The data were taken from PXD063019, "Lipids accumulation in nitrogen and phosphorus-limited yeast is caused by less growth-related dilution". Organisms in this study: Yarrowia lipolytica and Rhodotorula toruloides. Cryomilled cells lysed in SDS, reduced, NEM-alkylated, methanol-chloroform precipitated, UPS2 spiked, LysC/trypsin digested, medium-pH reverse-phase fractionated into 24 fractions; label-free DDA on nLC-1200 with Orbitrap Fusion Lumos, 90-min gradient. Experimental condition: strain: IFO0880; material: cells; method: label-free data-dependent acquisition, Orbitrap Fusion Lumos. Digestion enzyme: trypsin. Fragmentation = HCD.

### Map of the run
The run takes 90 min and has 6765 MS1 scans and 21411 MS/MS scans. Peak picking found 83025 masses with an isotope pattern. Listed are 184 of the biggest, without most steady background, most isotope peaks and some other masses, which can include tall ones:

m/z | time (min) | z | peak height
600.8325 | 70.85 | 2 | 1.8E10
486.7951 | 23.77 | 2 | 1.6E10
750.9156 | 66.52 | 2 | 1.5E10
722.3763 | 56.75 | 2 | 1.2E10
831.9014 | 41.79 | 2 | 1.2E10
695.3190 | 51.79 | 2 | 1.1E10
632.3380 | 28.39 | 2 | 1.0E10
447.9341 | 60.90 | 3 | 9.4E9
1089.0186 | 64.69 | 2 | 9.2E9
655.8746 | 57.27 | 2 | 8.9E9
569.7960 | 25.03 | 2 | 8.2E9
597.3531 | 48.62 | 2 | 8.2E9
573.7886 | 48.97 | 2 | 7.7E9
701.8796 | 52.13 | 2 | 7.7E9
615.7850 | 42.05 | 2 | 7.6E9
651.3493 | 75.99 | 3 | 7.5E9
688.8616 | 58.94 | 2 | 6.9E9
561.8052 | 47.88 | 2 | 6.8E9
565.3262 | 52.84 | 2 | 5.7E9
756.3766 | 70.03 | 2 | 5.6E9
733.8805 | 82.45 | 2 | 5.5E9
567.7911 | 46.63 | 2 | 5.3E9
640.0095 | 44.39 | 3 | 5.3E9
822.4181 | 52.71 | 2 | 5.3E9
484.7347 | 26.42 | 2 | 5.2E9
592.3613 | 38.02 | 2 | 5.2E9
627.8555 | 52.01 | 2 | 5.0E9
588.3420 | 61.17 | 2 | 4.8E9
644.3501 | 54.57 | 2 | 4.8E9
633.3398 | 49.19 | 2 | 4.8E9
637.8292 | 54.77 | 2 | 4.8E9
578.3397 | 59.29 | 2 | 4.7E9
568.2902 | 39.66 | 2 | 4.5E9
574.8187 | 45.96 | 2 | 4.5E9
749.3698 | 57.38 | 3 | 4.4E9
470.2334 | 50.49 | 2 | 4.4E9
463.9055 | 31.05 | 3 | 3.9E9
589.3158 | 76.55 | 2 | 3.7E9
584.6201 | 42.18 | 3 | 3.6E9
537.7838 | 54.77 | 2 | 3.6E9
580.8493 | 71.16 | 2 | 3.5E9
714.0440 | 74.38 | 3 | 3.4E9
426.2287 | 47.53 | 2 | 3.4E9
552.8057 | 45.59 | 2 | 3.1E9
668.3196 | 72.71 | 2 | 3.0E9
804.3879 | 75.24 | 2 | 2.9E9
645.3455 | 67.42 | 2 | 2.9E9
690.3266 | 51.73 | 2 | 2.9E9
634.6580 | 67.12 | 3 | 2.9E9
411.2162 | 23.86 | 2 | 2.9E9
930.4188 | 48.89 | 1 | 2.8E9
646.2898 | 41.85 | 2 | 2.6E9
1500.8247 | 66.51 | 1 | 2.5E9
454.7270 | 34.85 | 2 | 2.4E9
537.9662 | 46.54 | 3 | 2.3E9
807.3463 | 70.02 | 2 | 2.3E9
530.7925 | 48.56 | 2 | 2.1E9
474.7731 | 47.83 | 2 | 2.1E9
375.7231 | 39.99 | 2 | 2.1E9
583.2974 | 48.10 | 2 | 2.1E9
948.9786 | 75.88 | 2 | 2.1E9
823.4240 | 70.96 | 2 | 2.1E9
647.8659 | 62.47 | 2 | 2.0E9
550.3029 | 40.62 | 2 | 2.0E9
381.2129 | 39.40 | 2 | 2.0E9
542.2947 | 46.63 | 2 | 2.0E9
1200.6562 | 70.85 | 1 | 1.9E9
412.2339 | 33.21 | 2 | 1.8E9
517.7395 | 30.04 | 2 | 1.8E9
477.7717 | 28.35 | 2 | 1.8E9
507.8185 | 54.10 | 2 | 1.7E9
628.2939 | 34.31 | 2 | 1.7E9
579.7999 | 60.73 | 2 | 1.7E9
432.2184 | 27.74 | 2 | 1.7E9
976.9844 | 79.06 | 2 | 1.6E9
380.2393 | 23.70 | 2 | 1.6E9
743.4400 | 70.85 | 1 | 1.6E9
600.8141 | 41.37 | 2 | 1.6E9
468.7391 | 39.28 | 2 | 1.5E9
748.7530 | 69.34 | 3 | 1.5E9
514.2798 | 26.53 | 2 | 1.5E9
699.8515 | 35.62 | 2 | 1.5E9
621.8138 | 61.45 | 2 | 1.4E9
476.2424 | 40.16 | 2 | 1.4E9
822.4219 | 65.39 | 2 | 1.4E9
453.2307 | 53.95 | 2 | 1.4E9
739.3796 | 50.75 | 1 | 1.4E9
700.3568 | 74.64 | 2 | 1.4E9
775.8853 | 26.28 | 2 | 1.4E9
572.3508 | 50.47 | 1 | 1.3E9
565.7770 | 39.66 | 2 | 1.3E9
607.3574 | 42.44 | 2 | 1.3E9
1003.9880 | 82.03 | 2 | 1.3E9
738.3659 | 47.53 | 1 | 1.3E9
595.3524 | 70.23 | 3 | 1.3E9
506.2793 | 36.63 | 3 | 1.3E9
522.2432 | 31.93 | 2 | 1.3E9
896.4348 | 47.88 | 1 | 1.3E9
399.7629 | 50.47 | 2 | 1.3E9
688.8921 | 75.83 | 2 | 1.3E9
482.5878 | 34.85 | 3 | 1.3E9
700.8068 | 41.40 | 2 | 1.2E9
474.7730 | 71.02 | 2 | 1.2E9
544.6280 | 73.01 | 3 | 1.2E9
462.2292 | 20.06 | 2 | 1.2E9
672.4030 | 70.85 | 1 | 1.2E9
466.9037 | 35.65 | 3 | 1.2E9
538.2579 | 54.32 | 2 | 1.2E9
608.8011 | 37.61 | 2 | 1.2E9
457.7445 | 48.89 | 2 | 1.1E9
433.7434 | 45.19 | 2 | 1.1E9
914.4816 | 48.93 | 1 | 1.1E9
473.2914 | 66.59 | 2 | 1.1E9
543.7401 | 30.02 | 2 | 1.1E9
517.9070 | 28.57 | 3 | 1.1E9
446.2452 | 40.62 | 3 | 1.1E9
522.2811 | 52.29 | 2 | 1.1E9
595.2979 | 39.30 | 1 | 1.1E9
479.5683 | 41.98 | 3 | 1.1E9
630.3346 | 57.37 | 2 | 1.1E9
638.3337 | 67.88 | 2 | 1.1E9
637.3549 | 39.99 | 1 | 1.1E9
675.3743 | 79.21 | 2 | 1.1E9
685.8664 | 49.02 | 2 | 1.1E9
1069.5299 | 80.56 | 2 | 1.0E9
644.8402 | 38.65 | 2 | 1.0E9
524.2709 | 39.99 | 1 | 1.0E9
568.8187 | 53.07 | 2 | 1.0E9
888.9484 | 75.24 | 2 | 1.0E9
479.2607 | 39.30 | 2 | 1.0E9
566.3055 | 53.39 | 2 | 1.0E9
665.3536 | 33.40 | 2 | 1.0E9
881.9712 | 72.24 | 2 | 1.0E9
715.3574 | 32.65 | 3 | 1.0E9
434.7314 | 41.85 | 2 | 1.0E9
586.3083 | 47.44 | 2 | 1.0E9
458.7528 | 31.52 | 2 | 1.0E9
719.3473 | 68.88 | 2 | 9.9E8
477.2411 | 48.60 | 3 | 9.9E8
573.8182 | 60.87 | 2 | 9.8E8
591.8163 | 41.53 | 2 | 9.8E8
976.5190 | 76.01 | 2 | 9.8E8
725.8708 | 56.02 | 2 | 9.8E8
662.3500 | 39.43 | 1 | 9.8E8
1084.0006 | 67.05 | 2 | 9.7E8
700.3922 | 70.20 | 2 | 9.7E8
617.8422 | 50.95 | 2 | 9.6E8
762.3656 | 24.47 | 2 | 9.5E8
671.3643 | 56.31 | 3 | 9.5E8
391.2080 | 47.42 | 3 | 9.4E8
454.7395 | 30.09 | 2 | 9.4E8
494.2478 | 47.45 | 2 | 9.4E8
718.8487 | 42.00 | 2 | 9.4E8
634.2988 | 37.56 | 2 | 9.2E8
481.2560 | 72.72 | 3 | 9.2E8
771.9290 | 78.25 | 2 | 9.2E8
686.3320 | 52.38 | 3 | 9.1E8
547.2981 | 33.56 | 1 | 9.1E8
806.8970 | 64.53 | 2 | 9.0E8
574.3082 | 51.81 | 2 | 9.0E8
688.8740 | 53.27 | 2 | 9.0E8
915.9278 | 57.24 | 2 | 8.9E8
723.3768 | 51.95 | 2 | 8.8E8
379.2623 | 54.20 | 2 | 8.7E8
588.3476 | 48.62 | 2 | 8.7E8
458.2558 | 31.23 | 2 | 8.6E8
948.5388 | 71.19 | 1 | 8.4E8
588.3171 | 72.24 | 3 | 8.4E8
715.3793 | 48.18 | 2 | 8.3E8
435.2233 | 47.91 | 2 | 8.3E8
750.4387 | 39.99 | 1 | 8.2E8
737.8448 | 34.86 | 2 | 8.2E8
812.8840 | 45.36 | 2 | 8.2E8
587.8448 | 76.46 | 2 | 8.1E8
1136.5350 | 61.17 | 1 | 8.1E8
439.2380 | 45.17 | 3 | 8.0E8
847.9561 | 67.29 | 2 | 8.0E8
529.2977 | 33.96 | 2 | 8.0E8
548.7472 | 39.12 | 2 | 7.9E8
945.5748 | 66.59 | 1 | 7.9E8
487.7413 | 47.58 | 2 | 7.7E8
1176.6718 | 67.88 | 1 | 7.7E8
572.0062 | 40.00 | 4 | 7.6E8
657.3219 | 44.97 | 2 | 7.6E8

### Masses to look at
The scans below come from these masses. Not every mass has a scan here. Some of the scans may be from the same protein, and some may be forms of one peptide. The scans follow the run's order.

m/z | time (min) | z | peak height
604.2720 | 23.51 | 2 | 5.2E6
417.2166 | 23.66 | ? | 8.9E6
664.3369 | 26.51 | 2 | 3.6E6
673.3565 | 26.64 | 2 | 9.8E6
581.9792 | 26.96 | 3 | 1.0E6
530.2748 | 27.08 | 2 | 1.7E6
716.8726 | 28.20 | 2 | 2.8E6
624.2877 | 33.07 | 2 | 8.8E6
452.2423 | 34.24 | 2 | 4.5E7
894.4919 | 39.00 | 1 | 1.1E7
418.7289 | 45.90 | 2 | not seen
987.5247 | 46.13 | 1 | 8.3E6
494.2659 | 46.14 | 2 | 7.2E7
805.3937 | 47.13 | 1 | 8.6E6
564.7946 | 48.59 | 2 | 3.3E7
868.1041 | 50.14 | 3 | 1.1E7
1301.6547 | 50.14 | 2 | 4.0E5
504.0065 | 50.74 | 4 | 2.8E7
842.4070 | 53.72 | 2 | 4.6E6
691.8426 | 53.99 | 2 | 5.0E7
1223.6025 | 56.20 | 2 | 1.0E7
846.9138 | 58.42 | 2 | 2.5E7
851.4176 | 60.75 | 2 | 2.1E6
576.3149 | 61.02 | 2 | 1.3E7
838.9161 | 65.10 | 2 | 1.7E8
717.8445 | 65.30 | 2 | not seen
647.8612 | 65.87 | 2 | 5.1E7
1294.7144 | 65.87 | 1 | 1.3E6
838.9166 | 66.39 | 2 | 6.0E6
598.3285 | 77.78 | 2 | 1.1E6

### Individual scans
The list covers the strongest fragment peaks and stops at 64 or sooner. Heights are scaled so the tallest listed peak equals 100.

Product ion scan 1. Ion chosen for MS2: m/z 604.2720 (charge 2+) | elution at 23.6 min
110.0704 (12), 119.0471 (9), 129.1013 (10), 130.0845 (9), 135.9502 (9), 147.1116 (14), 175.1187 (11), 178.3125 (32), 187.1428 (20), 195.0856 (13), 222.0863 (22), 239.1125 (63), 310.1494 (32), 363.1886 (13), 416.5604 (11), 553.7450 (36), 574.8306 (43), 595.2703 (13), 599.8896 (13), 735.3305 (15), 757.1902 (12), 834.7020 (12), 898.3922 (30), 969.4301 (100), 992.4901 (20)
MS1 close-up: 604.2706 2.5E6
Best hit: THAYGWESEK, probability 0.99
From: cysteine desulfurase (FGENESH: predicted gene_4.213, A0A0K3CHA4)
Matched peaks: 110.0704 is imm(H), 129.1013 is y1-H2O, 130.0845 is y1-NH3, 147.1116 is y1, 239.1125 is b2, 310.1494 is b3, 363.1886 is y3, 553.7450 is y9^2, 595.2703 is precursor-H2O^2, 735.3305 is y6, 898.3922 is y7, 969.4301 is y8

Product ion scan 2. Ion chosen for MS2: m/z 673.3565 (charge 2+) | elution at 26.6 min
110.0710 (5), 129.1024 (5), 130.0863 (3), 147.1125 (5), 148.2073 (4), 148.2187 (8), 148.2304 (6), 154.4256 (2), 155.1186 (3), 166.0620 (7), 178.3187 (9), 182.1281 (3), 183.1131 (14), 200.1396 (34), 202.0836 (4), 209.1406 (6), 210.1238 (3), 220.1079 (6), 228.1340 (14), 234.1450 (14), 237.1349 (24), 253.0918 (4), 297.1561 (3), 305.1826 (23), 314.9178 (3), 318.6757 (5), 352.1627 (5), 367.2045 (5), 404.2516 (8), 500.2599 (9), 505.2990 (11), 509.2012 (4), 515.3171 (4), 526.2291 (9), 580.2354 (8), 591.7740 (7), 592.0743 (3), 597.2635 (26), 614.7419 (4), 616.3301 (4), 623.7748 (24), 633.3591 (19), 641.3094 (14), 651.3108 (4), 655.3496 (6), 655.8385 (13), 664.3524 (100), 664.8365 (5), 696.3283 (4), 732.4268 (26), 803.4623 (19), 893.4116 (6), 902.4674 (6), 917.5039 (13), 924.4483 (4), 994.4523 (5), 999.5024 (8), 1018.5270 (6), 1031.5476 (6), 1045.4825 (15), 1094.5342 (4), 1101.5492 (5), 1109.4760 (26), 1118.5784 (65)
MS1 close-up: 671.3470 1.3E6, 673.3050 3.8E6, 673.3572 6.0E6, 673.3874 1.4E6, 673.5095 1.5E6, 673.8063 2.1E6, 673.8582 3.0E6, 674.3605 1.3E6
Best hit: QVSNNAVQTVASK, probability 0.99
From: Eukaryotic translation initiation factor 2 subunit gamma (FGENESH: predicted gene_11.65, A0A061B552)
Matched peaks: 129.1024 is y1-H2O, 130.0863 is y1-NH3, 147.1125 is y1, 200.1396 is a2, 202.0836 is SN internal, 210.1238 is b2-H2O, 228.1340 is b2, 234.1450 is y2, 297.1561 is b3-H2O, 305.1826 is y3, 404.2516 is y4, 505.2990 is y5, 526.2291 is b5-NH3, 597.2635 is b6-NH3, 616.3301 is y6-NH3, 633.3591 is y6, 664.3524 is precursor-H2O^2, 664.8365 is precursor-NH3^2, 696.3283 is b7-NH3, 732.4268 is y7, 803.4623 is y8, 917.5039 is y9, 924.4483 is b9-H2O, 1031.5476 is y10, 1101.5492 is y11-NH3, 1118.5784 is y11

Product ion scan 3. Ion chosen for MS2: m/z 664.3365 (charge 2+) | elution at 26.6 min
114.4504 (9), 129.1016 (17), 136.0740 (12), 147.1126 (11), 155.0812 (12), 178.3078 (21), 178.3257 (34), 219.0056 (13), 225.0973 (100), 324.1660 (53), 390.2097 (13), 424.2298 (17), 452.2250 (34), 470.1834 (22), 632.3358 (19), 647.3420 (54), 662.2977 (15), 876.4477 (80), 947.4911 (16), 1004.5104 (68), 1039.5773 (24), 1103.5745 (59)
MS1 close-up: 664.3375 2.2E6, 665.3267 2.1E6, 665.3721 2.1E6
Best hit: SHVGAPTVGM(ox)EVK, probability 0.99
From: Proteophosphoglycan 5 (FGENESH: predicted gene_7.190, A0A0K3CDY4)
Matched peaks: 129.1016 is y1-H2O, 147.1126 is y1, 225.0973 is b2, 324.1660 is b3, 424.2298 is a5, 452.2250 is b5, 632.3358 is precursor-CH4SO^2, 876.4477 is y8, 947.4911 is y9, 1004.5104 is y10, 1039.5773 is y11-CH4SO, 1103.5745 is y11

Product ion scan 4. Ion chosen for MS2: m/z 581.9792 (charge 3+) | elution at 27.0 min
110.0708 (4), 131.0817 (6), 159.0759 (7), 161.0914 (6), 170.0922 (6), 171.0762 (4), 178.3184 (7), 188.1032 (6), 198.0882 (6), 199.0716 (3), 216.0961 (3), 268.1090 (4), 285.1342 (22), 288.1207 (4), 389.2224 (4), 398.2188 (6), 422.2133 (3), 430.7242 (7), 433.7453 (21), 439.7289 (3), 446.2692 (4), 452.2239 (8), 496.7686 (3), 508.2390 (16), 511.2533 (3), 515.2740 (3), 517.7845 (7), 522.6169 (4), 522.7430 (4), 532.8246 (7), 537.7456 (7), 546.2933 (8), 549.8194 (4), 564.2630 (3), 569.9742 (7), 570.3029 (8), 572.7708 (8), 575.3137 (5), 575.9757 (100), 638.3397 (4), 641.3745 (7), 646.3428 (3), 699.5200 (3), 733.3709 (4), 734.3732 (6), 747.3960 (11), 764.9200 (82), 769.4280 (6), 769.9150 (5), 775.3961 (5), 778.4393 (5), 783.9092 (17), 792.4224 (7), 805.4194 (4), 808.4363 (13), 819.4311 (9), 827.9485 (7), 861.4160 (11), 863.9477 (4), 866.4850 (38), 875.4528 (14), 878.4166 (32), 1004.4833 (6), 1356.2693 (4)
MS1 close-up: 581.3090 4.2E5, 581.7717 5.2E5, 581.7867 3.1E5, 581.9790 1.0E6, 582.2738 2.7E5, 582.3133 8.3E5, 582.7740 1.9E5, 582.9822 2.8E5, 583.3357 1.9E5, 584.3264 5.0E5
Best hit: QSPRPPSQPQGRPAVAA, probability 0.99
From: Regulatory protein Ral2 (AAT19DRAFT_10323, A0A2T0A0D5)
Matched peaks: 161.0914 is y2, 188.1032 is a2, 198.0882 is b2-H2O, 199.0716 is b2-NH3, 216.0961 is b2, 430.7242 is b8-H2O^2, 433.7453 is y9^2, 439.7289 is b8^2, 452.2239 is b4-NH3, 575.9757 is precursor-H2O^3, 638.3397 is y13^2, 641.3745 is y7, 646.3428 is b6-NH3, 733.3709 is b7-NH3, 734.3732 is b14-NH3^2, 764.9200 is y15^2, 769.4280 is y8, 783.9092 is b15-NH3^2, 792.4224 is b15^2, 808.4363 is y16^2, 819.4311 is b16-NH3^2, 827.9485 is b16^2, 861.4160 is b8-NH3, 866.4850 is y9

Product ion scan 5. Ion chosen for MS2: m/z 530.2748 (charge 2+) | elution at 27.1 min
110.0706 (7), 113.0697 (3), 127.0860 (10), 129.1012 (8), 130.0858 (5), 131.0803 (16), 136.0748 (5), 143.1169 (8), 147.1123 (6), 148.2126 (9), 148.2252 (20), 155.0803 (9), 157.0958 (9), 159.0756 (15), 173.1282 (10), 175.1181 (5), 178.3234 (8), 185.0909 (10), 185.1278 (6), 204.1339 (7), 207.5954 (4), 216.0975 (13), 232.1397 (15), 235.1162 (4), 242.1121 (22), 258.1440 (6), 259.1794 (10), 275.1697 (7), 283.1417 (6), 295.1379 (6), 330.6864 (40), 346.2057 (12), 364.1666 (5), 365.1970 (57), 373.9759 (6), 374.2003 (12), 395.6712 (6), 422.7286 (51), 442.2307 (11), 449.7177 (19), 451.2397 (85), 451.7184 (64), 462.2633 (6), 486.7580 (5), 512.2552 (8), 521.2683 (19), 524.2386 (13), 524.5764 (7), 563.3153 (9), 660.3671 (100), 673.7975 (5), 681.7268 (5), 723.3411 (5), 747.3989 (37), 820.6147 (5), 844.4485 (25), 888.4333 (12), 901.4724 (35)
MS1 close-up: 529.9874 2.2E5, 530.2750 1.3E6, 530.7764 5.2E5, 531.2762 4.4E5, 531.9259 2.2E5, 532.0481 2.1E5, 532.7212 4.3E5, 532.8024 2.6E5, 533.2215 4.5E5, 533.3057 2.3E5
Best hit: SAGPSPTSLSR, probability 0.99
From: Proteophosphoglycan ppg4 (AAT19DRAFT_15925, A0A2T0A579)
Matched peaks: 127.0860 is GP-CO internal, 131.0803 is a2, 155.0803 is GP internal, 157.0958 is PS-CO internal, 159.0756 is b2, 175.1181 is y1, 185.0909 is PS internal, 216.0975 is b3, 242.1121 is GPS internal, 295.1379 is b4-H2O, 330.6864 is y6^2, 365.1970 is y7-H2O^2, 374.2003 is y7^2, 422.7286 is y8^2, 442.2307 is y9-H2O^2, 451.2397 is y9^2, 462.2633 is y4, 486.7580 is y10^2, 521.2683 is precursor-H2O^2, 563.3153 is y5, 660.3671 is y6, 747.3989 is y7, 844.4485 is y8, 901.4724 is y9

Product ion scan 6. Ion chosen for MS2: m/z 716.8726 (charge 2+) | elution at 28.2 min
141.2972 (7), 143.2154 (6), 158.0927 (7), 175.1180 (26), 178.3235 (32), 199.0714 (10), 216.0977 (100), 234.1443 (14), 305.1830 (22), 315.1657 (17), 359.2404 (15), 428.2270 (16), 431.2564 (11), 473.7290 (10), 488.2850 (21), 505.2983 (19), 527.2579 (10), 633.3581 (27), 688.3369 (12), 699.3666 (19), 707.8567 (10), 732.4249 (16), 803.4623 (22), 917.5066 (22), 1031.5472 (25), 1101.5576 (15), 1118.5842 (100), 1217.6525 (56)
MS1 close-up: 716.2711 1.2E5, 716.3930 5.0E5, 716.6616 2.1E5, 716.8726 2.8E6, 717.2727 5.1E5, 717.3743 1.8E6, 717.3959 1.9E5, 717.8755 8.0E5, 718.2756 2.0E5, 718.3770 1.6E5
Relative to scan 2, this peptide measures about 87.03 Da heavier. The peaks in common include scan 2's y3, y5, y6, y7, y8, y9, y10 and y11. Shifted by that mass: that scan's b2 to 315.1657 (b3 here).
Best hit: SQVSNNAVQTVASK, probability 0.99
From: Eukaryotic translation initiation factor 2 subunit gamma (FGENESH: predicted gene_11.65, A0A061B552)
Matched peaks: 199.0714 is b2-NH3, 216.0977 is b2, 234.1443 is y2, 305.1830 is y3, 315.1657 is b3, 505.2983 is y5, 633.3581 is y6, 732.4249 is y7, 803.4623 is y8, 917.5066 is y9, 1031.5472 is y10, 1101.5576 is y11-NH3, 1118.5842 is y11, 1217.6525 is y12

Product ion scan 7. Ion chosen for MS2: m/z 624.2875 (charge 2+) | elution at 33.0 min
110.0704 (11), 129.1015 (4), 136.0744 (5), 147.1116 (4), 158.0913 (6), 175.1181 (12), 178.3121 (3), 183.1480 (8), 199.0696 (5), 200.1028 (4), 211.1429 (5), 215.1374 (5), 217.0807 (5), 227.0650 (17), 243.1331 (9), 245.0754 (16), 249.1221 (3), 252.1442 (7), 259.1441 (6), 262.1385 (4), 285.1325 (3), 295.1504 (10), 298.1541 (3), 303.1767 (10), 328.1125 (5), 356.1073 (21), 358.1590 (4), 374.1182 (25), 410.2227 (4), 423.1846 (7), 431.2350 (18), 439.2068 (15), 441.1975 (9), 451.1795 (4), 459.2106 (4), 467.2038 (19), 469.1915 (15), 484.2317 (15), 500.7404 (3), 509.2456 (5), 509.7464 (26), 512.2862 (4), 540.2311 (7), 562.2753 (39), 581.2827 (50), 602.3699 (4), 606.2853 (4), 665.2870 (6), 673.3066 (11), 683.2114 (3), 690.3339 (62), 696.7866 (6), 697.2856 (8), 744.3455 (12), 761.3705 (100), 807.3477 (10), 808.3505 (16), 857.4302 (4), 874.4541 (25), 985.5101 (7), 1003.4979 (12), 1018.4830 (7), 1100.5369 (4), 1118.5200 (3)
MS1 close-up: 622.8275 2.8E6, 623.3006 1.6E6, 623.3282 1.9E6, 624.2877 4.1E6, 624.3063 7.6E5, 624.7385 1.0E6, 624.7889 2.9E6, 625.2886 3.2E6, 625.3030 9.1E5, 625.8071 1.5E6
Best hit: EDELAQMQQR, probability 0.85 / EDEIAQMQQR, probability 0.10
From: CUE domain-containing protein (FGENESH: predicted gene_7.246, A0A0K3CHN6)
Matched peaks (top candidate): 158.0913 is y1-NH3, 175.1181 is y1, 200.1028 is AQ internal, 215.1374 is EL-CO internal, 217.0807 is a2, 227.0650 is b2-H2O, 243.1331 is EL internal, 245.0754 is b2, 303.1767 is y2, 356.1073 is b3-H2O, 358.1590 is DEL internal, 374.1182 is b3, 431.2350 is y3, 469.1915 is b4-H2O, 540.2311 is b5-H2O, 562.2753 is y4, 673.3066 is y5-NH3, 690.3339 is y5, 744.3455 is y6-NH3, 761.3705 is y6, 857.4302 is y7-NH3, 874.4541 is y7, 1003.4979 is y8, 1118.5200 is y9

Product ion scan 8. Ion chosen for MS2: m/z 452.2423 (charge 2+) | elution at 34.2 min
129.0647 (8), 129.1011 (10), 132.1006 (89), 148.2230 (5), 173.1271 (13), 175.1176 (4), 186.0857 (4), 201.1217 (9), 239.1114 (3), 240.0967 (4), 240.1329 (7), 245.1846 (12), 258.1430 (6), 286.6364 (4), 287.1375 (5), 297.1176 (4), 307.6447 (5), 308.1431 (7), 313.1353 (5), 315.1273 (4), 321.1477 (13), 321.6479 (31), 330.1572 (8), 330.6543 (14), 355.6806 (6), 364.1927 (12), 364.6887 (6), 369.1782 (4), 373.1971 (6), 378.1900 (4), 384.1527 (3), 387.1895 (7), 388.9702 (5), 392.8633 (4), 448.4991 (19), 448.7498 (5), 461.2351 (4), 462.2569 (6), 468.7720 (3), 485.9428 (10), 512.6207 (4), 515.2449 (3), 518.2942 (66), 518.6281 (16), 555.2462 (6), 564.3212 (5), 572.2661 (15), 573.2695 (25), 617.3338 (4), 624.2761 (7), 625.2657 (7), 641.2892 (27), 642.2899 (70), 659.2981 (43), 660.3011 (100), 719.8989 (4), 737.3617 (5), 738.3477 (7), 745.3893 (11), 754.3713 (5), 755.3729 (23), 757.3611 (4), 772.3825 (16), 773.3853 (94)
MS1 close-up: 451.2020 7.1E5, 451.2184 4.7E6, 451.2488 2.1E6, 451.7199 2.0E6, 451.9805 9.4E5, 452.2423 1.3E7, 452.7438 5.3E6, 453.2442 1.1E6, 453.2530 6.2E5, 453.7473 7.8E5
Best hit: KEEGQSLI, probability 0.65 / something else, probability 0.35
From: BY PROTMAP: gi|472587996|gb|EMS25492.1| SH3 domain protein [Rhodosporidium toruloides NP11] gi|647401501|emb|CDR47791.1| RHTO0S15e01904g1_1 [Rhodosporidium toruloides] (FGENESH: predicted gene_7.454, A0A0K3CGZ4), if the peptide is right
Matched peaks: 132.1006 is y1, 240.1329 is b2-H2O, 245.1846 is y2, 258.1430 is b2, 286.6364 is b5^2, 297.1176 is EGQ-H2O internal, 315.1273 is EGQ internal, 321.1477 is b6-H2O^2, 330.1572 is b6^2, 369.1782 is b3-H2O, 387.1895 is b3, 555.2462 is b5-NH3, 572.2661 is b5, 641.2892 is b6-H2O, 659.2981 is b6, 754.3713 is b7-H2O, 757.3611 is y7-H2O, 772.3825 is b7

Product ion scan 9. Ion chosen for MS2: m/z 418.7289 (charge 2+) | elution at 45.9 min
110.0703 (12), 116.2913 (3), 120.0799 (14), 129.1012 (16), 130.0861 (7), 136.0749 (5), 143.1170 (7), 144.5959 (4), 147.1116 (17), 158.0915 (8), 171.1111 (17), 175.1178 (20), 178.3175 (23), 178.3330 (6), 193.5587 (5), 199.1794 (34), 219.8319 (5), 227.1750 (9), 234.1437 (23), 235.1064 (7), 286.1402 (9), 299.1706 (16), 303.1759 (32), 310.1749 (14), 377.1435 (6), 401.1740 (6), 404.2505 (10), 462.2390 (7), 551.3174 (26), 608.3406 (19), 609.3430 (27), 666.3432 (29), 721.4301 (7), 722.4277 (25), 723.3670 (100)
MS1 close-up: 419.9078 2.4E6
Best hit: LGDFGLSK, probability 0.99
From: non-specific serine/threonine protein kinase (Rt10032_c04g1979, A0A511KC91)
Matched peaks: 120.0799 is imm(F), 129.1012 is y1-H2O, 130.0861 is y1-NH3, 143.1170 is a2, 147.1116 is y1, 171.1111 is b2, 234.1437 is y2, 286.1402 is b3, 377.1435 is GDFG internal, 404.2505 is y4, 551.3174 is y5, 666.3432 is y6, 723.3670 is y7

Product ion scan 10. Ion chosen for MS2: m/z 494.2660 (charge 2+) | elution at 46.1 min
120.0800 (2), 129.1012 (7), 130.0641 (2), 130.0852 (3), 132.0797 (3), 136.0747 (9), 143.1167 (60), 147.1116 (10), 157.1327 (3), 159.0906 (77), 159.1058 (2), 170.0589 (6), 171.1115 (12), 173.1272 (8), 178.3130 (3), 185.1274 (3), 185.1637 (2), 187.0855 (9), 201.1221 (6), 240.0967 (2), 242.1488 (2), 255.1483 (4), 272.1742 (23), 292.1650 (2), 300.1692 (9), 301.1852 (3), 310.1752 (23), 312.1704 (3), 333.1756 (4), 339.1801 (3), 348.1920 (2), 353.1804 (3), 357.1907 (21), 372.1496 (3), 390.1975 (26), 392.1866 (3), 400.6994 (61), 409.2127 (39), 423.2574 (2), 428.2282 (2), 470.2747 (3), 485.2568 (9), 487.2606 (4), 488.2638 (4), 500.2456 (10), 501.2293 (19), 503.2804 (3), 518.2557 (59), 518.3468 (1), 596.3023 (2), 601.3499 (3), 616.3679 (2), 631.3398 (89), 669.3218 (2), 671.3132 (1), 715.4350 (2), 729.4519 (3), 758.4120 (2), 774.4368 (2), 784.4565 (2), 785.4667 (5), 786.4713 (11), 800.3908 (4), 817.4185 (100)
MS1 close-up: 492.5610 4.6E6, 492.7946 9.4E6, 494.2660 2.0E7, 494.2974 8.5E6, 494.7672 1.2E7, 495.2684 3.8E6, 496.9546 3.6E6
Best hit: GLWIQGGEK, probability 0.99
From: Proteophosphoglycan 5 (FGENESH: predicted gene_7.190, A0A0K3CDY4)
Matched peaks: 129.1012 is y1-H2O, 130.0852 is y1-NH3, 143.1167 is a2, 147.1116 is y1, 159.0906 is imm(W), 171.1115 is b2, 242.1488 is IQ internal, 272.1742 is LW-CO internal, 300.1692 is LW internal, 333.1756 is y3, 339.1801 is b3-H2O, 357.1907 is b3, 372.1496 is QGGE internal, 390.1975 is y4, 400.6994 is y7-NH3^2, 409.2127 is y7^2, 428.2282 is WIQ internal, 470.2747 is b4, 485.2568 is precursor-H2O^2, 500.2456 is y5-H2O, 501.2293 is y5-NH3, 518.2557 is y5, 631.3398 is y6, 800.3908 is y7-NH3, 817.4185 is y7

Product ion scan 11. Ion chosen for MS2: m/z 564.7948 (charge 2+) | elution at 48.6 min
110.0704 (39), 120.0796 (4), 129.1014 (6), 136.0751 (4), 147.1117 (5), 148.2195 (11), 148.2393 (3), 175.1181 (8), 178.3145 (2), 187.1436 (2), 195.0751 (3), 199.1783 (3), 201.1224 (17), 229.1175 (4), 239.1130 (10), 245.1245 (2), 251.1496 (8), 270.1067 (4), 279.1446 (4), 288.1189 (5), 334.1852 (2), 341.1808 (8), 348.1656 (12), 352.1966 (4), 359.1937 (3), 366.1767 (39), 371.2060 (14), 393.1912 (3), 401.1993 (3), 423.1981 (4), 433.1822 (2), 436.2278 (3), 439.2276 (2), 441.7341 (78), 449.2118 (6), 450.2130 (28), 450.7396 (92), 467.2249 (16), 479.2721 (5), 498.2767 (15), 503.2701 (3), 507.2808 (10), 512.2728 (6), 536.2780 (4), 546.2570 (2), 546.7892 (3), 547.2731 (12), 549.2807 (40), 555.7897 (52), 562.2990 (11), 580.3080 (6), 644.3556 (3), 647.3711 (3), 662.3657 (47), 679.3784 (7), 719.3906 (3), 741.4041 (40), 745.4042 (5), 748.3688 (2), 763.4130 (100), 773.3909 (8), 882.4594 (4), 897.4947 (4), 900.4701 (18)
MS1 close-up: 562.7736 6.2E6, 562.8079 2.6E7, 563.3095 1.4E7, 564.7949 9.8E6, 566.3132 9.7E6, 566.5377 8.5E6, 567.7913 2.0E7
Best hit: (pyro)-QQLGAVVGAM(ox)R, probability 0.30 / something else, probability 0.70
From: Uncharacterized protein (FGENESH: predicted gene_1.79, A0A0K3C5V5), if the peptide is right
Matched peaks: 175.1181 is y1, 393.1912 is y3, 433.1822 is y4-NH3, 450.2130 is y4, 549.2807 is y5, 555.7897 is precursor-H2O^2, 562.2990 is b6-H2O, 580.3080 is b6, 679.3784 is b7, 719.3906 is y7

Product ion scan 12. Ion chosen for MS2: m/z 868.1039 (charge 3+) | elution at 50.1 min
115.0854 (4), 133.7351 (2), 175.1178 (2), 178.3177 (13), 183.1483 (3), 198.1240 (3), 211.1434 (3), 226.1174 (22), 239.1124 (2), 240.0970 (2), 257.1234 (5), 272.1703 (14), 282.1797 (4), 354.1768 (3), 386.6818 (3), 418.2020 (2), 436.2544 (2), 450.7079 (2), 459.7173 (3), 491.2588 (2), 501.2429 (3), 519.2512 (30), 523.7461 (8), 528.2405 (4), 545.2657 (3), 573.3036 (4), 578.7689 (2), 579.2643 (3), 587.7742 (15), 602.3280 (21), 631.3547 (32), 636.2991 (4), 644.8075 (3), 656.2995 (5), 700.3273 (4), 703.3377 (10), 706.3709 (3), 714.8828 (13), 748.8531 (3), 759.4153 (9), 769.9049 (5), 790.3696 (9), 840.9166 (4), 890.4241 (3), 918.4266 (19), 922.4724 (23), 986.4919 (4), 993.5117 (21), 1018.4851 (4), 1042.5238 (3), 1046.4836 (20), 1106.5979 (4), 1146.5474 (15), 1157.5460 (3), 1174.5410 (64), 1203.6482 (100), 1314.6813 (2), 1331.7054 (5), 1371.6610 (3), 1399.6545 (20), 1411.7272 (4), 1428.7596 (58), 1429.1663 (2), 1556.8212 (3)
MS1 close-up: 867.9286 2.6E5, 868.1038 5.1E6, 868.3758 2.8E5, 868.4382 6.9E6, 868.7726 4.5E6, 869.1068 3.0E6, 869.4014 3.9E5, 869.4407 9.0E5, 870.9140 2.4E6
Best hit: RSSSTPSSQQQPQPLAYQPYVPR, probability 0.99
From: CUE domain-containing protein (FGENESH: predicted gene_7.246, A0A0K3CHN6)
Matched peaks: 175.1178 is y1, 183.1483 is PL-CO internal, 198.1240 is QP-CO internal, 211.1434 is PL internal, 226.1174 is QP internal, 257.1234 is QQ internal, 272.1703 is y2, 282.1797 is PLA internal, 354.1768 is QQP internal, 386.6818 is b8-H2O^2, 418.2020 is b4, 436.2544 is PQPL internal, 450.7079 is b9-H2O^2, 459.7173 is b9^2, 491.2588 is a5, 501.2429 is b5-H2O, 519.2512 is b5, 523.7461 is b10^2, 528.2405 is PSSQQ internal, 573.3036 is PLAYQ internal, 578.7689 is b11-H2O^2, 579.2643 is b11-NH3^2, 587.7742 is b11^2, 602.3280 is y10^2, 631.3547 is y5, 636.2991 is b12^2, 656.2995 is PSSQQQ internal, 700.3273 is b13^2, 703.3377 is b7, 706.3709 is y12-NH3^2, 714.8828 is y12^2, 748.8531 is b14^2, 759.4153 is y6, 790.3696 is b8, 840.9166 is b16^2, 890.4241 is a9, 918.4266 is b9, 922.4724 is y7, 993.5117 is y8, 1018.4851 is a10, 1042.5238 is y18^2, 1046.4836 is b10, 1106.5979 is y9, 1146.5474 is a11, 1157.5460 is b21-NH3^2, 1174.5410 is b11, 1203.6482 is y10, 1314.6813 is y11-NH3, 1331.7054 is y11, 1371.6610 is a13, 1399.6545 is b13, 1411.7272 is y12-NH3, 1428.7596 is y12, 1556.8212 is y13

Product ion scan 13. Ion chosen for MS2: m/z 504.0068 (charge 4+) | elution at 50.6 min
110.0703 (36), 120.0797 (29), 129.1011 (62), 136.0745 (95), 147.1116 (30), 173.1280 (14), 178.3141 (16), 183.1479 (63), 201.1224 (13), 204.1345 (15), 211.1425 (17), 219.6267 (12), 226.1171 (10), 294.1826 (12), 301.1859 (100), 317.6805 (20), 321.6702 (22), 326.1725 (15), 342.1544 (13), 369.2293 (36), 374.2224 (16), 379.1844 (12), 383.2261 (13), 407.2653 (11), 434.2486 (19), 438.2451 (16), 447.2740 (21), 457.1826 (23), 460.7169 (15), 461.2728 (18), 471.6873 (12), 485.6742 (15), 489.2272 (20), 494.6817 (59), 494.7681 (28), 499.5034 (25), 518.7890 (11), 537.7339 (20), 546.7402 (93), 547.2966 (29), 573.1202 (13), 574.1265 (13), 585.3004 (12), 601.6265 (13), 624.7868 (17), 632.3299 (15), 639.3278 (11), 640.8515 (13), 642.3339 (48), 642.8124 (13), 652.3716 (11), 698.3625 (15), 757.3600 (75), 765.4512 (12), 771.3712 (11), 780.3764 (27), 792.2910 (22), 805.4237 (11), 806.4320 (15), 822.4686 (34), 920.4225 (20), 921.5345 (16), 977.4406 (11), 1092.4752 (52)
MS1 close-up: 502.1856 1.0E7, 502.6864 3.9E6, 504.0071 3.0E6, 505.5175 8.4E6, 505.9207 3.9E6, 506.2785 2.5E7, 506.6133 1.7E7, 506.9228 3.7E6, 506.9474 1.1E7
Best hit: none found

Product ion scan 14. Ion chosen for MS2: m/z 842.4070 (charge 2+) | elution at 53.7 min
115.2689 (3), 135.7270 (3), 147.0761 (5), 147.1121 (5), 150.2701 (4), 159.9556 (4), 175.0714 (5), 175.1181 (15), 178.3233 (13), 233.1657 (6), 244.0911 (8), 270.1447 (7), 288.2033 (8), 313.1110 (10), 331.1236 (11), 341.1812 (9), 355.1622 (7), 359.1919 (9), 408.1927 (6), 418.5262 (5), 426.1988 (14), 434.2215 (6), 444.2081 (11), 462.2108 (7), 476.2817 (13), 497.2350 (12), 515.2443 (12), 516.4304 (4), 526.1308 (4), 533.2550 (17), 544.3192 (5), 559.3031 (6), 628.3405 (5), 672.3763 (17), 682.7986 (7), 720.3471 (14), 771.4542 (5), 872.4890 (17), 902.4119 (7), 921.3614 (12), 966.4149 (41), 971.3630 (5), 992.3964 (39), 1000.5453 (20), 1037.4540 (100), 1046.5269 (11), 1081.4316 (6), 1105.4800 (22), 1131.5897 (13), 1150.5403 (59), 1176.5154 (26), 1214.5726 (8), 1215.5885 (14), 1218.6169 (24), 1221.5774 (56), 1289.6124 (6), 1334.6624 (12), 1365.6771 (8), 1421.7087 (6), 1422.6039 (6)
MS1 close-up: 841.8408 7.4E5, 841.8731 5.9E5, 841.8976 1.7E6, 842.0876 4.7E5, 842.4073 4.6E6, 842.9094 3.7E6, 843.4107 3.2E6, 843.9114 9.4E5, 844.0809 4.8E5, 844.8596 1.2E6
Best hit: GSSSFSMQTVQQQIR, probability 0.99
From: non-specific serine/threonine protein kinase (FGENESH: predicted gene_2.335, A0A0K3C9W8)
Matched peaks: 175.1181 is y1, 288.2033 is y2, 544.3192 is y4, 672.3763 is y5, 771.4542 is y6, 872.4890 is y7, 1000.5453 is y8, 1131.5897 is y9, 1218.6169 is y10, 1365.6771 is y11

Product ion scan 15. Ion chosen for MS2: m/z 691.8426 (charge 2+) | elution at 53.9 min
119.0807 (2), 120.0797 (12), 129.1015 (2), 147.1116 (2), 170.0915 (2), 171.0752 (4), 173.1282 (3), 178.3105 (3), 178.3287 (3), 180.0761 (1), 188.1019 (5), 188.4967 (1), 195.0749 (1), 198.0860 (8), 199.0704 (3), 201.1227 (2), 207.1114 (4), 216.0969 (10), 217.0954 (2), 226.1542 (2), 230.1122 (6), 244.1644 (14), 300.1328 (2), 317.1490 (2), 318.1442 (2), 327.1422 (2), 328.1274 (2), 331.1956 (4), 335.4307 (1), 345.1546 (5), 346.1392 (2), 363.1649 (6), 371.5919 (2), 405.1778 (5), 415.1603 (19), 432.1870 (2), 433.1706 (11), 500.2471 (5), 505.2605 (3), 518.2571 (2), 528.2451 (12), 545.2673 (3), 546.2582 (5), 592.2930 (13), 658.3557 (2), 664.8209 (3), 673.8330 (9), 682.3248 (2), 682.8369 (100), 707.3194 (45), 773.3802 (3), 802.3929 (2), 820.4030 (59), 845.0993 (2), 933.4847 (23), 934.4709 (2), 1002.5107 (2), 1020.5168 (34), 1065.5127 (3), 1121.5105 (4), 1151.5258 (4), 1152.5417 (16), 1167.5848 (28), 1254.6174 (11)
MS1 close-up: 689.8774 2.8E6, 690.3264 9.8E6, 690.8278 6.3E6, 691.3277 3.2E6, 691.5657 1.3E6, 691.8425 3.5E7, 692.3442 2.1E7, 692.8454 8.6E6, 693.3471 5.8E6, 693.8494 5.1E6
Best hit: QSFSLLDSSSSPK, probability 0.99
From: CUE domain-containing protein (FGENESH: predicted gene_7.246, A0A0K3CHN6)
Matched peaks: 120.0797 is imm(F), 129.1015 is y1-H2O, 147.1116 is y1, 173.1282 is SL-CO internal, 188.1019 is a2, 198.0860 is b2-H2O, 199.0704 is b2-NH3, 201.1227 is SL internal, 216.0969 is b2, 226.1542 is y2-H2O, 244.1644 is y2, 331.1956 is y3, 345.1546 is b3-H2O, 346.1392 is b3-NH3, 363.1649 is b3, 432.1870 is b4-H2O, 433.1706 is b4-NH3, 505.2605 is y5, 545.2673 is b5-H2O, 546.2582 is b5-NH3, 592.2930 is y6, 658.3557 is b6-H2O, 682.8369 is precursor-H2O^2, 707.3194 is y7, 773.3802 is b7-H2O, 802.3929 is y8-H2O, 820.4030 is y8, 933.4847 is y9, 1002.5107 is y10-H2O, 1020.5168 is y10, 1121.5105 is b11-H2O, 1167.5848 is y11, 1254.6174 is y12

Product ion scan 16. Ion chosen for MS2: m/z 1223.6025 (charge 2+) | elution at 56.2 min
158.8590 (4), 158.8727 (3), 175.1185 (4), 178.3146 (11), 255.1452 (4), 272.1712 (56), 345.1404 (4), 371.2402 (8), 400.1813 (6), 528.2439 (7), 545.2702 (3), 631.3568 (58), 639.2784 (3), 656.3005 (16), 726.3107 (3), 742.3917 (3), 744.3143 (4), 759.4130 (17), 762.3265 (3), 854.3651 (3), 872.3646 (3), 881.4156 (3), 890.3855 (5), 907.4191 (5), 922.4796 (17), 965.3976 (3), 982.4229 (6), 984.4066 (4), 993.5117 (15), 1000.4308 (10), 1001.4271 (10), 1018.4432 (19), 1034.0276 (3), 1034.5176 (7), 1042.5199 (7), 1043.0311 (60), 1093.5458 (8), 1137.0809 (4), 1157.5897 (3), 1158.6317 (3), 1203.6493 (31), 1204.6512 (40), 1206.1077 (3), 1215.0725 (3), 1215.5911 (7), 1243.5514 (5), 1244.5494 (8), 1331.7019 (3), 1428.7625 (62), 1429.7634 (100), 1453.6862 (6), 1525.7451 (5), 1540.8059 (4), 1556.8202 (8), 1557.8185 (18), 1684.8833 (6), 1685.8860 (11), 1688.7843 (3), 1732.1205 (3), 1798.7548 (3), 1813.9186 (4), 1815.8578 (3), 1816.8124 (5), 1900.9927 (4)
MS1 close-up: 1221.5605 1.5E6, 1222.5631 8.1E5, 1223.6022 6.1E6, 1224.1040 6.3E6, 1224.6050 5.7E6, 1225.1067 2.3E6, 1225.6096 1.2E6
Compared with scan 12, this peptide measures about 156.10 Da lighter. The peaks in common include scan 12's y6, y7, y8, y10, y11, y12, y13 and y18^2. Shifted by that mass: that scan's b9 to 762.3265 (b8 here), b10 to 890.3855 (b9 here), b11 to 1018.4432 (b10 here), b13 to 1243.5514 (b12 here).
Best hit: SSSTPSSQQQPQPLAYQPYVPR, probability 0.99
From: CUE domain-containing protein (FGENESH: predicted gene_7.246, A0A0K3CHN6)
Matched peaks: 175.1185 is y1, 255.1452 is y2-NH3, 272.1712 is y2, 345.1404 is b4-H2O, 371.2402 is y3, 400.1813 is PSSQ internal, 528.2439 is PSSQQ internal, 631.3568 is y5, 656.3005 is PSSQQQ internal, 742.3917 is y6-NH3, 744.3143 is b8-H2O, 759.4130 is y6, 762.3265 is b8, 872.3646 is b9-H2O, 890.3855 is b9, 922.4796 is y7, 993.5117 is y8, 1000.4308 is b10-H2O, 1001.4271 is b10-NH3, 1018.4432 is b10, 1034.0276 is y18-NH3^2, 1042.5199 is y18^2, 1203.6493 is y10, 1204.6512 is y10 isotope, 1243.5514 is b12, 1244.5494 is b12 isotope, 1331.7019 is y11, 1428.7625 is y12, 1429.7634 is y12 isotope, 1453.6862 is b14, 1556.8202 is y13, 1684.8833 is y14, 1685.8860 is y14 isotope, 1815.8578 is b17

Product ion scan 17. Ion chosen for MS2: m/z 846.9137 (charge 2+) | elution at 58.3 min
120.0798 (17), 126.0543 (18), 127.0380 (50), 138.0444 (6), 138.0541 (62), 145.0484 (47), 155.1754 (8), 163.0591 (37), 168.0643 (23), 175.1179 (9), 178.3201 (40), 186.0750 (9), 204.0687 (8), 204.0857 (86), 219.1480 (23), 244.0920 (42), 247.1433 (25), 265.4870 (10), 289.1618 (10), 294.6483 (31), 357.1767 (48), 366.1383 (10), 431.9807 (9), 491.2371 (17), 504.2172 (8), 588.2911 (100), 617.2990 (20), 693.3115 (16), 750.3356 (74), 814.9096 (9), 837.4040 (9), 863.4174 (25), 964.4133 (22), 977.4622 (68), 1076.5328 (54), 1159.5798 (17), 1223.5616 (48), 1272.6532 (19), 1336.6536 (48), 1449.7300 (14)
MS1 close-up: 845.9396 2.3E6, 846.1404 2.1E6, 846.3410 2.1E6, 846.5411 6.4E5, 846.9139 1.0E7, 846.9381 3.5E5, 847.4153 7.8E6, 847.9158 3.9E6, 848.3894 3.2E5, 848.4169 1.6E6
Best hit: NEILM(ox)VNIGSTSEGGR, probability 0.99
From: Eukaryotic translation initiation factor 2 subunit gamma (FGENESH: predicted gene_11.65, A0A061B552)
Matched peaks: 175.1179 is y1, 244.0920 is b2, 289.1618 is y3, 357.1767 is b3, 617.2990 is b5, 693.3115 is y7, 750.3356 is y8, 814.9096 is precursor-CH4SO^2, 863.4174 is y9, 977.4622 is y10, 1076.5328 is y11, 1223.5616 is y12, 1272.6532 is y13-CH4SO, 1336.6536 is y13, 1449.7300 is y14

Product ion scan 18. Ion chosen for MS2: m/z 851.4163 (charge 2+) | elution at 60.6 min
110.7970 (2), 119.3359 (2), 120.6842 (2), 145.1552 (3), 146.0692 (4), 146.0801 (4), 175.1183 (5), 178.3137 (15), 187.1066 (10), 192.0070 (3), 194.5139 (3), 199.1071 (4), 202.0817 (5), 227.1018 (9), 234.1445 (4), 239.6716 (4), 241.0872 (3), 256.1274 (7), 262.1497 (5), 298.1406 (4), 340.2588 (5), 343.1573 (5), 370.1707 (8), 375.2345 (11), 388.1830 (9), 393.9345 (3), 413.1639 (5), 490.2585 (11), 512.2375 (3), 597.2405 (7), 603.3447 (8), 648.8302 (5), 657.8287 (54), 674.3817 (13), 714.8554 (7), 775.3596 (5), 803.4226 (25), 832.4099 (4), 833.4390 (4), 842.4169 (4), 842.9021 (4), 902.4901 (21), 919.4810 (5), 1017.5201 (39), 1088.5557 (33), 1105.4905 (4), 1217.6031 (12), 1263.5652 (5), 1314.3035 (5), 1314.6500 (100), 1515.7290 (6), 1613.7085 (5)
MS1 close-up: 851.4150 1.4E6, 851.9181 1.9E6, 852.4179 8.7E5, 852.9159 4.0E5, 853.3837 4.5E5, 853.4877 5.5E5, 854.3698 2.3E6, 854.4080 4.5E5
Best hit: VSSNPEADVEALDISR, probability 0.99
From: Uncharacterized protein (AAT19DRAFT_10988, A0A2S9ZYN1)
Matched peaks: 175.1183 is y1, 187.1066 is b2, 199.1071 is PE-CO internal, 202.0817 is SN internal, 227.1018 is PE internal, 256.1274 is b3-H2O, 262.1497 is y2, 298.1406 is PEA internal, 370.1707 is b4-H2O, 375.2345 is y3, 388.1830 is b4, 413.1639 is PEAD internal, 490.2585 is y4, 512.2375 is PEADV internal, 603.3447 is y5, 648.8302 is y12-H2O^2, 657.8287 is y12^2, 674.3817 is y6, 714.8554 is y13^2, 803.4226 is y7, 842.4169 is precursor-H2O^2, 842.9021 is precursor-NH3^2, 902.4901 is y8, 1017.5201 is y9, 1088.5557 is y10, 1217.6031 is y11, 1314.6500 is y12, 1515.7290 is y14

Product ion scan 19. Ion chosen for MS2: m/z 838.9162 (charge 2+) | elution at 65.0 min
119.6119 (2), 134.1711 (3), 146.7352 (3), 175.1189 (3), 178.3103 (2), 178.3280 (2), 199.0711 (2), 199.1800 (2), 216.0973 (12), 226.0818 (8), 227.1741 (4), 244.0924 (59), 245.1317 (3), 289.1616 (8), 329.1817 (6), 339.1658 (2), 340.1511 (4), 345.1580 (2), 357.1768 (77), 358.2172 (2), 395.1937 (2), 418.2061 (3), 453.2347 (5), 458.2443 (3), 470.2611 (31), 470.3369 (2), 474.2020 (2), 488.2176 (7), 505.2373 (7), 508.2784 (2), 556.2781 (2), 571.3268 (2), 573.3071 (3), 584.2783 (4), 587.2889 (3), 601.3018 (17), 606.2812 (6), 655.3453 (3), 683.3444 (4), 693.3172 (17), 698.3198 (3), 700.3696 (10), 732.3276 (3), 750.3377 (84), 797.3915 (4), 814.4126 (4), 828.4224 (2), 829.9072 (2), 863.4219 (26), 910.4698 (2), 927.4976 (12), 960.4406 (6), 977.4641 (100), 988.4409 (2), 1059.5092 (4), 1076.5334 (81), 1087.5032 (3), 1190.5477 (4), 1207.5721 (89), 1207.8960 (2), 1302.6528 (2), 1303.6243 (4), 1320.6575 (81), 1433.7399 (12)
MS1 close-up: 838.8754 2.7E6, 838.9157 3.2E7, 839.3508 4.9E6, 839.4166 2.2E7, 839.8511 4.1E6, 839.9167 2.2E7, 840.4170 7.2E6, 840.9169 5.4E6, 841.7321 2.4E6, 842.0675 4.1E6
Relative to scan 17, the neutral mass is about 15.99 Da lighter. Shared peaks include scan 17's b3, y1, y3, y7, y8, y9, y10 and y11. Moved by the same mass: scan 17's b5 to 601.3018, y12 to 1207.5721, y13 to 1320.6575, y14 to 1433.7399.
Best hit: NEILMVNIGSTSEGGR, probability 0.99
From: Eukaryotic translation initiation factor 2 subunit gamma (FGENESH: predicted gene_11.65, A0A061B552)
Matched peaks: 175.1189 is y1, 199.1800 is IL-CO internal, 216.0973 is a2, 226.0818 is b2-H2O, 227.1741 is IL internal, 244.0924 is b2, 245.1317 is LM internal, 289.1616 is y3, 329.1817 is a3, 339.1658 is b3-H2O, 340.1511 is b3-NH3, 345.1580 is MVN internal, 357.1768 is b3, 358.2172 is ILM internal, 418.2061 is y4, 453.2347 is b4-NH3, 458.2443 is LMVN internal, 470.2611 is b4, 505.2373 is y5, 573.3071 is a5, 584.2783 is b5-NH3, 601.3018 is b5, 606.2812 is y6, 683.3444 is b6-NH3, 693.3172 is y7, 700.3696 is b6, 732.3276 is y8-H2O, 750.3377 is y8, 797.3915 is b7-NH3, 814.4126 is b7, 829.9072 is precursor-H2O^2, 863.4219 is y9, 910.4698 is b8-NH3, 927.4976 is b8, 960.4406 is y10-NH3, 977.4641 is y10, 1059.5092 is y11-NH3, 1076.5334 is y11, 1190.5477 is y12-NH3, 1207.5721 is y12, 1302.6528 is y13-H2O, 1303.6243 is y13-NH3, 1320.6575 is y13, 1433.7399 is y14

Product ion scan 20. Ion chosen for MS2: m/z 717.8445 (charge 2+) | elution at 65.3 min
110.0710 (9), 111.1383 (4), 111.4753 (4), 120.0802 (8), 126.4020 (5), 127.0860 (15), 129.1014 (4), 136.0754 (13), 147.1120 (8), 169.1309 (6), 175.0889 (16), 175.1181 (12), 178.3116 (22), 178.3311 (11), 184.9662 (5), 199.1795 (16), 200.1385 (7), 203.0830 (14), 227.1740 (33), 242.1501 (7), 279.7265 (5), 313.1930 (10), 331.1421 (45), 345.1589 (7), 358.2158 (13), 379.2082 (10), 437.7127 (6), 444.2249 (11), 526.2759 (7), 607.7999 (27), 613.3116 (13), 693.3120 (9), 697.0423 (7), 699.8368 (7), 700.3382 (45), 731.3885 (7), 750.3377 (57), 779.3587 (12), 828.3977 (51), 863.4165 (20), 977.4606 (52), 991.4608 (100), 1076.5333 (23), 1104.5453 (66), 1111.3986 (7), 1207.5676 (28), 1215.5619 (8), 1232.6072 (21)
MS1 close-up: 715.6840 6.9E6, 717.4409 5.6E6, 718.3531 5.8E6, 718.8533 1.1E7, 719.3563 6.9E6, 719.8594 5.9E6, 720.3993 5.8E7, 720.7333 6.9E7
Best hit: AMQLYQSSFGFR, probability 0.99
From: U three protein 23 (RHTO0S_10e04962g, A0A061B584)
Matched peaks: 120.0802 is imm(F), 136.0754 is imm(Y), 175.0889 is a2, 175.1181 is y1, 203.0830 is b2, 242.1501 is QL internal, 331.1421 is b3, 379.2082 is y3, 444.2249 is b4, 526.2759 is y4, 607.7999 is y10-H2O^2, 613.3116 is y5, 700.3382 is y6, 828.3977 is y7, 991.4608 is y8, 1104.5453 is y9, 1232.6072 is y10

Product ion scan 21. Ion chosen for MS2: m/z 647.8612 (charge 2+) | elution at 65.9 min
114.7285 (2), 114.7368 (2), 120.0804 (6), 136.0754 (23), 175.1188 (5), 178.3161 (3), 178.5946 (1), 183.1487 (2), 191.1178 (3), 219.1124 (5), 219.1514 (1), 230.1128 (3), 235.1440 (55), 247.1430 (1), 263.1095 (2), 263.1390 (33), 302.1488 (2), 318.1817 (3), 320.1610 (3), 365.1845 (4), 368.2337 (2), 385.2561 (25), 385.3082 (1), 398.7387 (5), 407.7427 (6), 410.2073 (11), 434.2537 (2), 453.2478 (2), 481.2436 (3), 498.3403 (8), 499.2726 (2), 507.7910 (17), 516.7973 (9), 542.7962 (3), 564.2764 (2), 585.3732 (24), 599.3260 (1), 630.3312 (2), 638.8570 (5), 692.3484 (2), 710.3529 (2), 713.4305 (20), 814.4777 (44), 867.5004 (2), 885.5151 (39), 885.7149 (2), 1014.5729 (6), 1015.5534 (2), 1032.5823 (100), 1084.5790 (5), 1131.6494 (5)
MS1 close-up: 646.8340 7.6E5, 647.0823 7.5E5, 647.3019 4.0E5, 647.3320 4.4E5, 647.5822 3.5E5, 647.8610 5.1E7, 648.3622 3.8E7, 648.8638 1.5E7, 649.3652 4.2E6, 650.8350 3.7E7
Best hit: YVFATQSLPLR, probability 0.99
From: U three protein 23 (RHTO0S_10e04962g, A0A061B584)
Matched peaks: 120.0804 is imm(F), 136.0754 is imm(Y), 175.1188 is y1, 191.1178 is FA-CO internal, 219.1124 is FA internal, 219.1514 is VF-CO internal, 230.1128 is TQ internal, 235.1440 is a2, 247.1430 is VF internal, 263.1390 is b2, 302.1488 is FAT-H2O internal, 318.1817 is VFA internal, 320.1610 is FAT internal, 385.2561 is y3, 398.7387 is y7-H2O^2, 407.7427 is y7^2, 410.2073 is b3, 434.2537 is y8-H2O^2, 453.2478 is a4, 481.2436 is b4, 498.3403 is y4, 507.7910 is y9-H2O^2, 516.7973 is y9^2, 564.2764 is b5-H2O, 585.3732 is y5, 638.8570 is precursor-H2O^2, 710.3529 is b6, 713.4305 is y6, 814.4777 is y7, 867.5004 is y8-H2O, 885.5151 is y8, 1014.5729 is y9-H2O, 1015.5534 is y9-NH3, 1032.5823 is y9, 1131.6494 is y10

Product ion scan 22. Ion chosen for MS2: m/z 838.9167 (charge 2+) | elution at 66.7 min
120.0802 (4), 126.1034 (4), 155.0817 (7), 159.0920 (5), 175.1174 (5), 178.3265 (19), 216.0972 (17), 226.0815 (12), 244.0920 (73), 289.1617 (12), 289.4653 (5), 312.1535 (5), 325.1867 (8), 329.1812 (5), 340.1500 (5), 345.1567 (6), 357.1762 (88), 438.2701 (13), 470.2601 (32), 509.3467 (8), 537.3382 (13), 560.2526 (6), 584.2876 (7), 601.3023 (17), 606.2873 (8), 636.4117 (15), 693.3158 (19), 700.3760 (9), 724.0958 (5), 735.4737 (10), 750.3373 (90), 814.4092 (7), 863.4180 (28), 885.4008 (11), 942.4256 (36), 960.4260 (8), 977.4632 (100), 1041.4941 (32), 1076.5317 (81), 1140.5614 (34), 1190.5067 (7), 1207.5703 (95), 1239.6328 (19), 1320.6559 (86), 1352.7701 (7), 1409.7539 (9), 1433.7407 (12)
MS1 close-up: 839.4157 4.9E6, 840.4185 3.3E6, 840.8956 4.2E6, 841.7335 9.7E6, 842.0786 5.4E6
Same precursor as scan 19, but 2 min later. The peaks in common include that scan's y7, y8, y9, y10, y11, y12, y13 and y14.
Best hit: NEILMVNIGSTSEGGR, probability 0.99
From: Eukaryotic translation initiation factor 2 subunit gamma (FGENESH: predicted gene_11.65, A0A061B552)
Matched peaks: 175.1174 is y1, 216.0972 is a2, 226.0815 is b2-H2O, 244.0920 is b2, 289.1617 is y3, 329.1812 is a3, 340.1500 is b3-NH3, 345.1567 is MVN internal, 357.1762 is b3, 470.2601 is b4, 601.3023 is b5, 606.2873 is y6, 693.3158 is y7, 700.3760 is b6, 750.3373 is y8, 814.4092 is b7, 863.4180 is y9, 977.4632 is y10, 1076.5317 is y11, 1207.5703 is y12, 1320.6559 is y13, 1433.7407 is y14

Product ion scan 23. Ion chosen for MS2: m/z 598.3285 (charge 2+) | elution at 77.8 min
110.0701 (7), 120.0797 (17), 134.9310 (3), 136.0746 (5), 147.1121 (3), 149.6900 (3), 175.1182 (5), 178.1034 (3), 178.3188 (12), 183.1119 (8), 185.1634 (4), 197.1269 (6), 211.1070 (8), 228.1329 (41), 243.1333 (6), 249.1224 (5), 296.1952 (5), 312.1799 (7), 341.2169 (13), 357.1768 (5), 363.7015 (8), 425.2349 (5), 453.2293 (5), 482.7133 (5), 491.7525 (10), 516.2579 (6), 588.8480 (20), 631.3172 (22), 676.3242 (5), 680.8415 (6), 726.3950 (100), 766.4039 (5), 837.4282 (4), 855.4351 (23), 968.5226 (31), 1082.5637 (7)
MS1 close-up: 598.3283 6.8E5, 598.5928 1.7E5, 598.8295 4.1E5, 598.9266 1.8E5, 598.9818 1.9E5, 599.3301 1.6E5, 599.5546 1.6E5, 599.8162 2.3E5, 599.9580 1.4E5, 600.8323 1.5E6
Best hit: LNLEPILC(nem)R, probability 0.99
From: non-specific serine/threonine protein kinase (FGENESH: predicted gene_2.335, A0A0K3C9W8)
Matched peaks: 175.1182 is y1, 211.1070 is b2-NH3, 228.1329 is b2, 243.1333 is LE internal, 341.2169 is b3, 357.1768 is NLE internal, 363.7015 is y5^2, 453.2293 is b4-NH3, 516.2579 is y3, 726.3950 is y5, 837.4282 is y6-H2O, 855.4351 is y6, 968.5226 is y7, 1082.5637 is y8

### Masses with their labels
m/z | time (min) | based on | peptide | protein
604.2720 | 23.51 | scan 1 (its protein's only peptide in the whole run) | THAYGWESEK | cysteine desulfurase (A0A0K3CHA4) (rests on one peptide)
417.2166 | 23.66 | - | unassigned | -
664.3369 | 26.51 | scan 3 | SHVGAPTVGM(ox)EVK | Proteophosphoglycan 5 (A0A0K3CDY4)
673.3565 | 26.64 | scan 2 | QVSNNAVQTVASK | Eukaryotic translation initiation factor 2 subunit gamma (A0A061B552)
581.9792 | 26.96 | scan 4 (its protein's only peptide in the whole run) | QSPRPPSQPQGRPAVAA | Regulatory protein Ral2 (A0A2T0A0D5) (rests on one peptide)
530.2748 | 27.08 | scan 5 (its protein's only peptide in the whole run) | SAGPSPTSLSR | Proteophosphoglycan ppg4 (A0A2T0A579) (rests on one peptide)
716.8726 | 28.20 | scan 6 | SQVSNNAVQTVASK | Eukaryotic translation initiation factor 2 subunit gamma (A0A061B552)
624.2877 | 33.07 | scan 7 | EDELAQMQQR | CUE domain-containing protein (A0A0K3CHN6)
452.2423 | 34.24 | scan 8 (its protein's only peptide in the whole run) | KEEGQSLI (uncertain) | BY PROTMAP: gi|472587996|gb|EMS25492.1| SH3 domain protein [Rhodosporidium toruloides NP11] gi|647401501|emb|CDR47791.1| RHTO0S15e01904g1_1 [Rhodosporidium toruloides] (A0A0K3CGZ4), if the peptide is right (rests on one peptide)
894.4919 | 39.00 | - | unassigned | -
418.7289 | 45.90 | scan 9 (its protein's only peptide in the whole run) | LGDFGLSK | non-specific serine/threonine protein kinase (A0A511KC91) (rests on one peptide)
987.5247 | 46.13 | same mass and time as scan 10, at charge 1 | GLWIQGGEK | Proteophosphoglycan 5 (A0A0K3CDY4)
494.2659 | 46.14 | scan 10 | GLWIQGGEK | Proteophosphoglycan 5 (A0A0K3CDY4)
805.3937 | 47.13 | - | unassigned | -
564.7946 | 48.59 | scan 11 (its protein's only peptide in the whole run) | (pyro)-QQLGAVVGAM(ox)R (only a guess) | Uncharacterized protein (A0A0K3C5V5), if the peptide is right (rests on one peptide)
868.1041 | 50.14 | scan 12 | RSSSTPSSQQQPQPLAYQPYVPR | CUE domain-containing protein (A0A0K3CHN6)
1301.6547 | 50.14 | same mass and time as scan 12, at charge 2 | RSSSTPSSQQQPQPLAYQPYVPR | CUE domain-containing protein (A0A0K3CHN6)
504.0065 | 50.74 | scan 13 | unassigned | -
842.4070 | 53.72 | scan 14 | GSSSFSMQTVQQQIR | non-specific serine/threonine protein kinase (A0A0K3C9W8)
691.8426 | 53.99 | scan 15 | QSFSLLDSSSSPK | CUE domain-containing protein (A0A0K3CHN6)
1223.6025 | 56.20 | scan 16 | SSSTPSSQQQPQPLAYQPYVPR | CUE domain-containing protein (A0A0K3CHN6)
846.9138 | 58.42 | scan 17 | NEILM(ox)VNIGSTSEGGR | Eukaryotic translation initiation factor 2 subunit gamma (A0A061B552)
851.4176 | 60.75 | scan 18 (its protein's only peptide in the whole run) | VSSNPEADVEALDISR | Uncharacterized protein (A0A2S9ZYN1) (rests on one peptide)
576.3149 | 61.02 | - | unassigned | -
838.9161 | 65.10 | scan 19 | NEILMVNIGSTSEGGR | Eukaryotic translation initiation factor 2 subunit gamma (A0A061B552)
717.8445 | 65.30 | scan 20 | AMQLYQSSFGFR | U three protein 23 (A0A061B584)
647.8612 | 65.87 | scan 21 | YVFATQSLPLR | U three protein 23 (A0A061B584)
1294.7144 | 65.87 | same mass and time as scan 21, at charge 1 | YVFATQSLPLR | U three protein 23 (A0A061B584)
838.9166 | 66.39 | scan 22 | NEILMVNIGSTSEGGR | Eukaryotic translation initiation factor 2 subunit gamma (A0A061B552)
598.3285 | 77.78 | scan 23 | LNLEPILC(nem)R | non-specific serine/threonine protein kinase (A0A0K3C9W8)

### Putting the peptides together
- Scans 2, 6, 17, 19 and 22: 3 peptides of Eukaryotic translation initiation factor 2 subunit gamma (FGENESH: predicted gene_11.65, A0A061B552). These scans cover residues 32-45 and 434-449 of its 503 residues.
- Scans 3 and 10: 2 peptides of Proteophosphoglycan 5 (FGENESH: predicted gene_7.190, A0A0K3CDY4). These scans cover residues 92-100 and 447-459 of its 538 residues.
- Scans 7, 12, 15 and 16: 4 peptides of CUE domain-containing protein (FGENESH: predicted gene_7.246, A0A0K3CHN6). These scans cover residues 128-137, 143-165 and 352-364 of its 412 residues.
- Scans 14 and 23: 2 peptides of non-specific serine/threonine protein kinase (FGENESH: predicted gene_2.335, A0A0K3C9W8). These scans cover residues 1192-1206 and 1752-1760 of its 2924 residues.
- Scans 20 and 21: 2 peptides of U three protein 23 (RHTO0S_10e04962g, A0A061B584). These scans cover residues 12-23 and 115-125 of its 309 residues.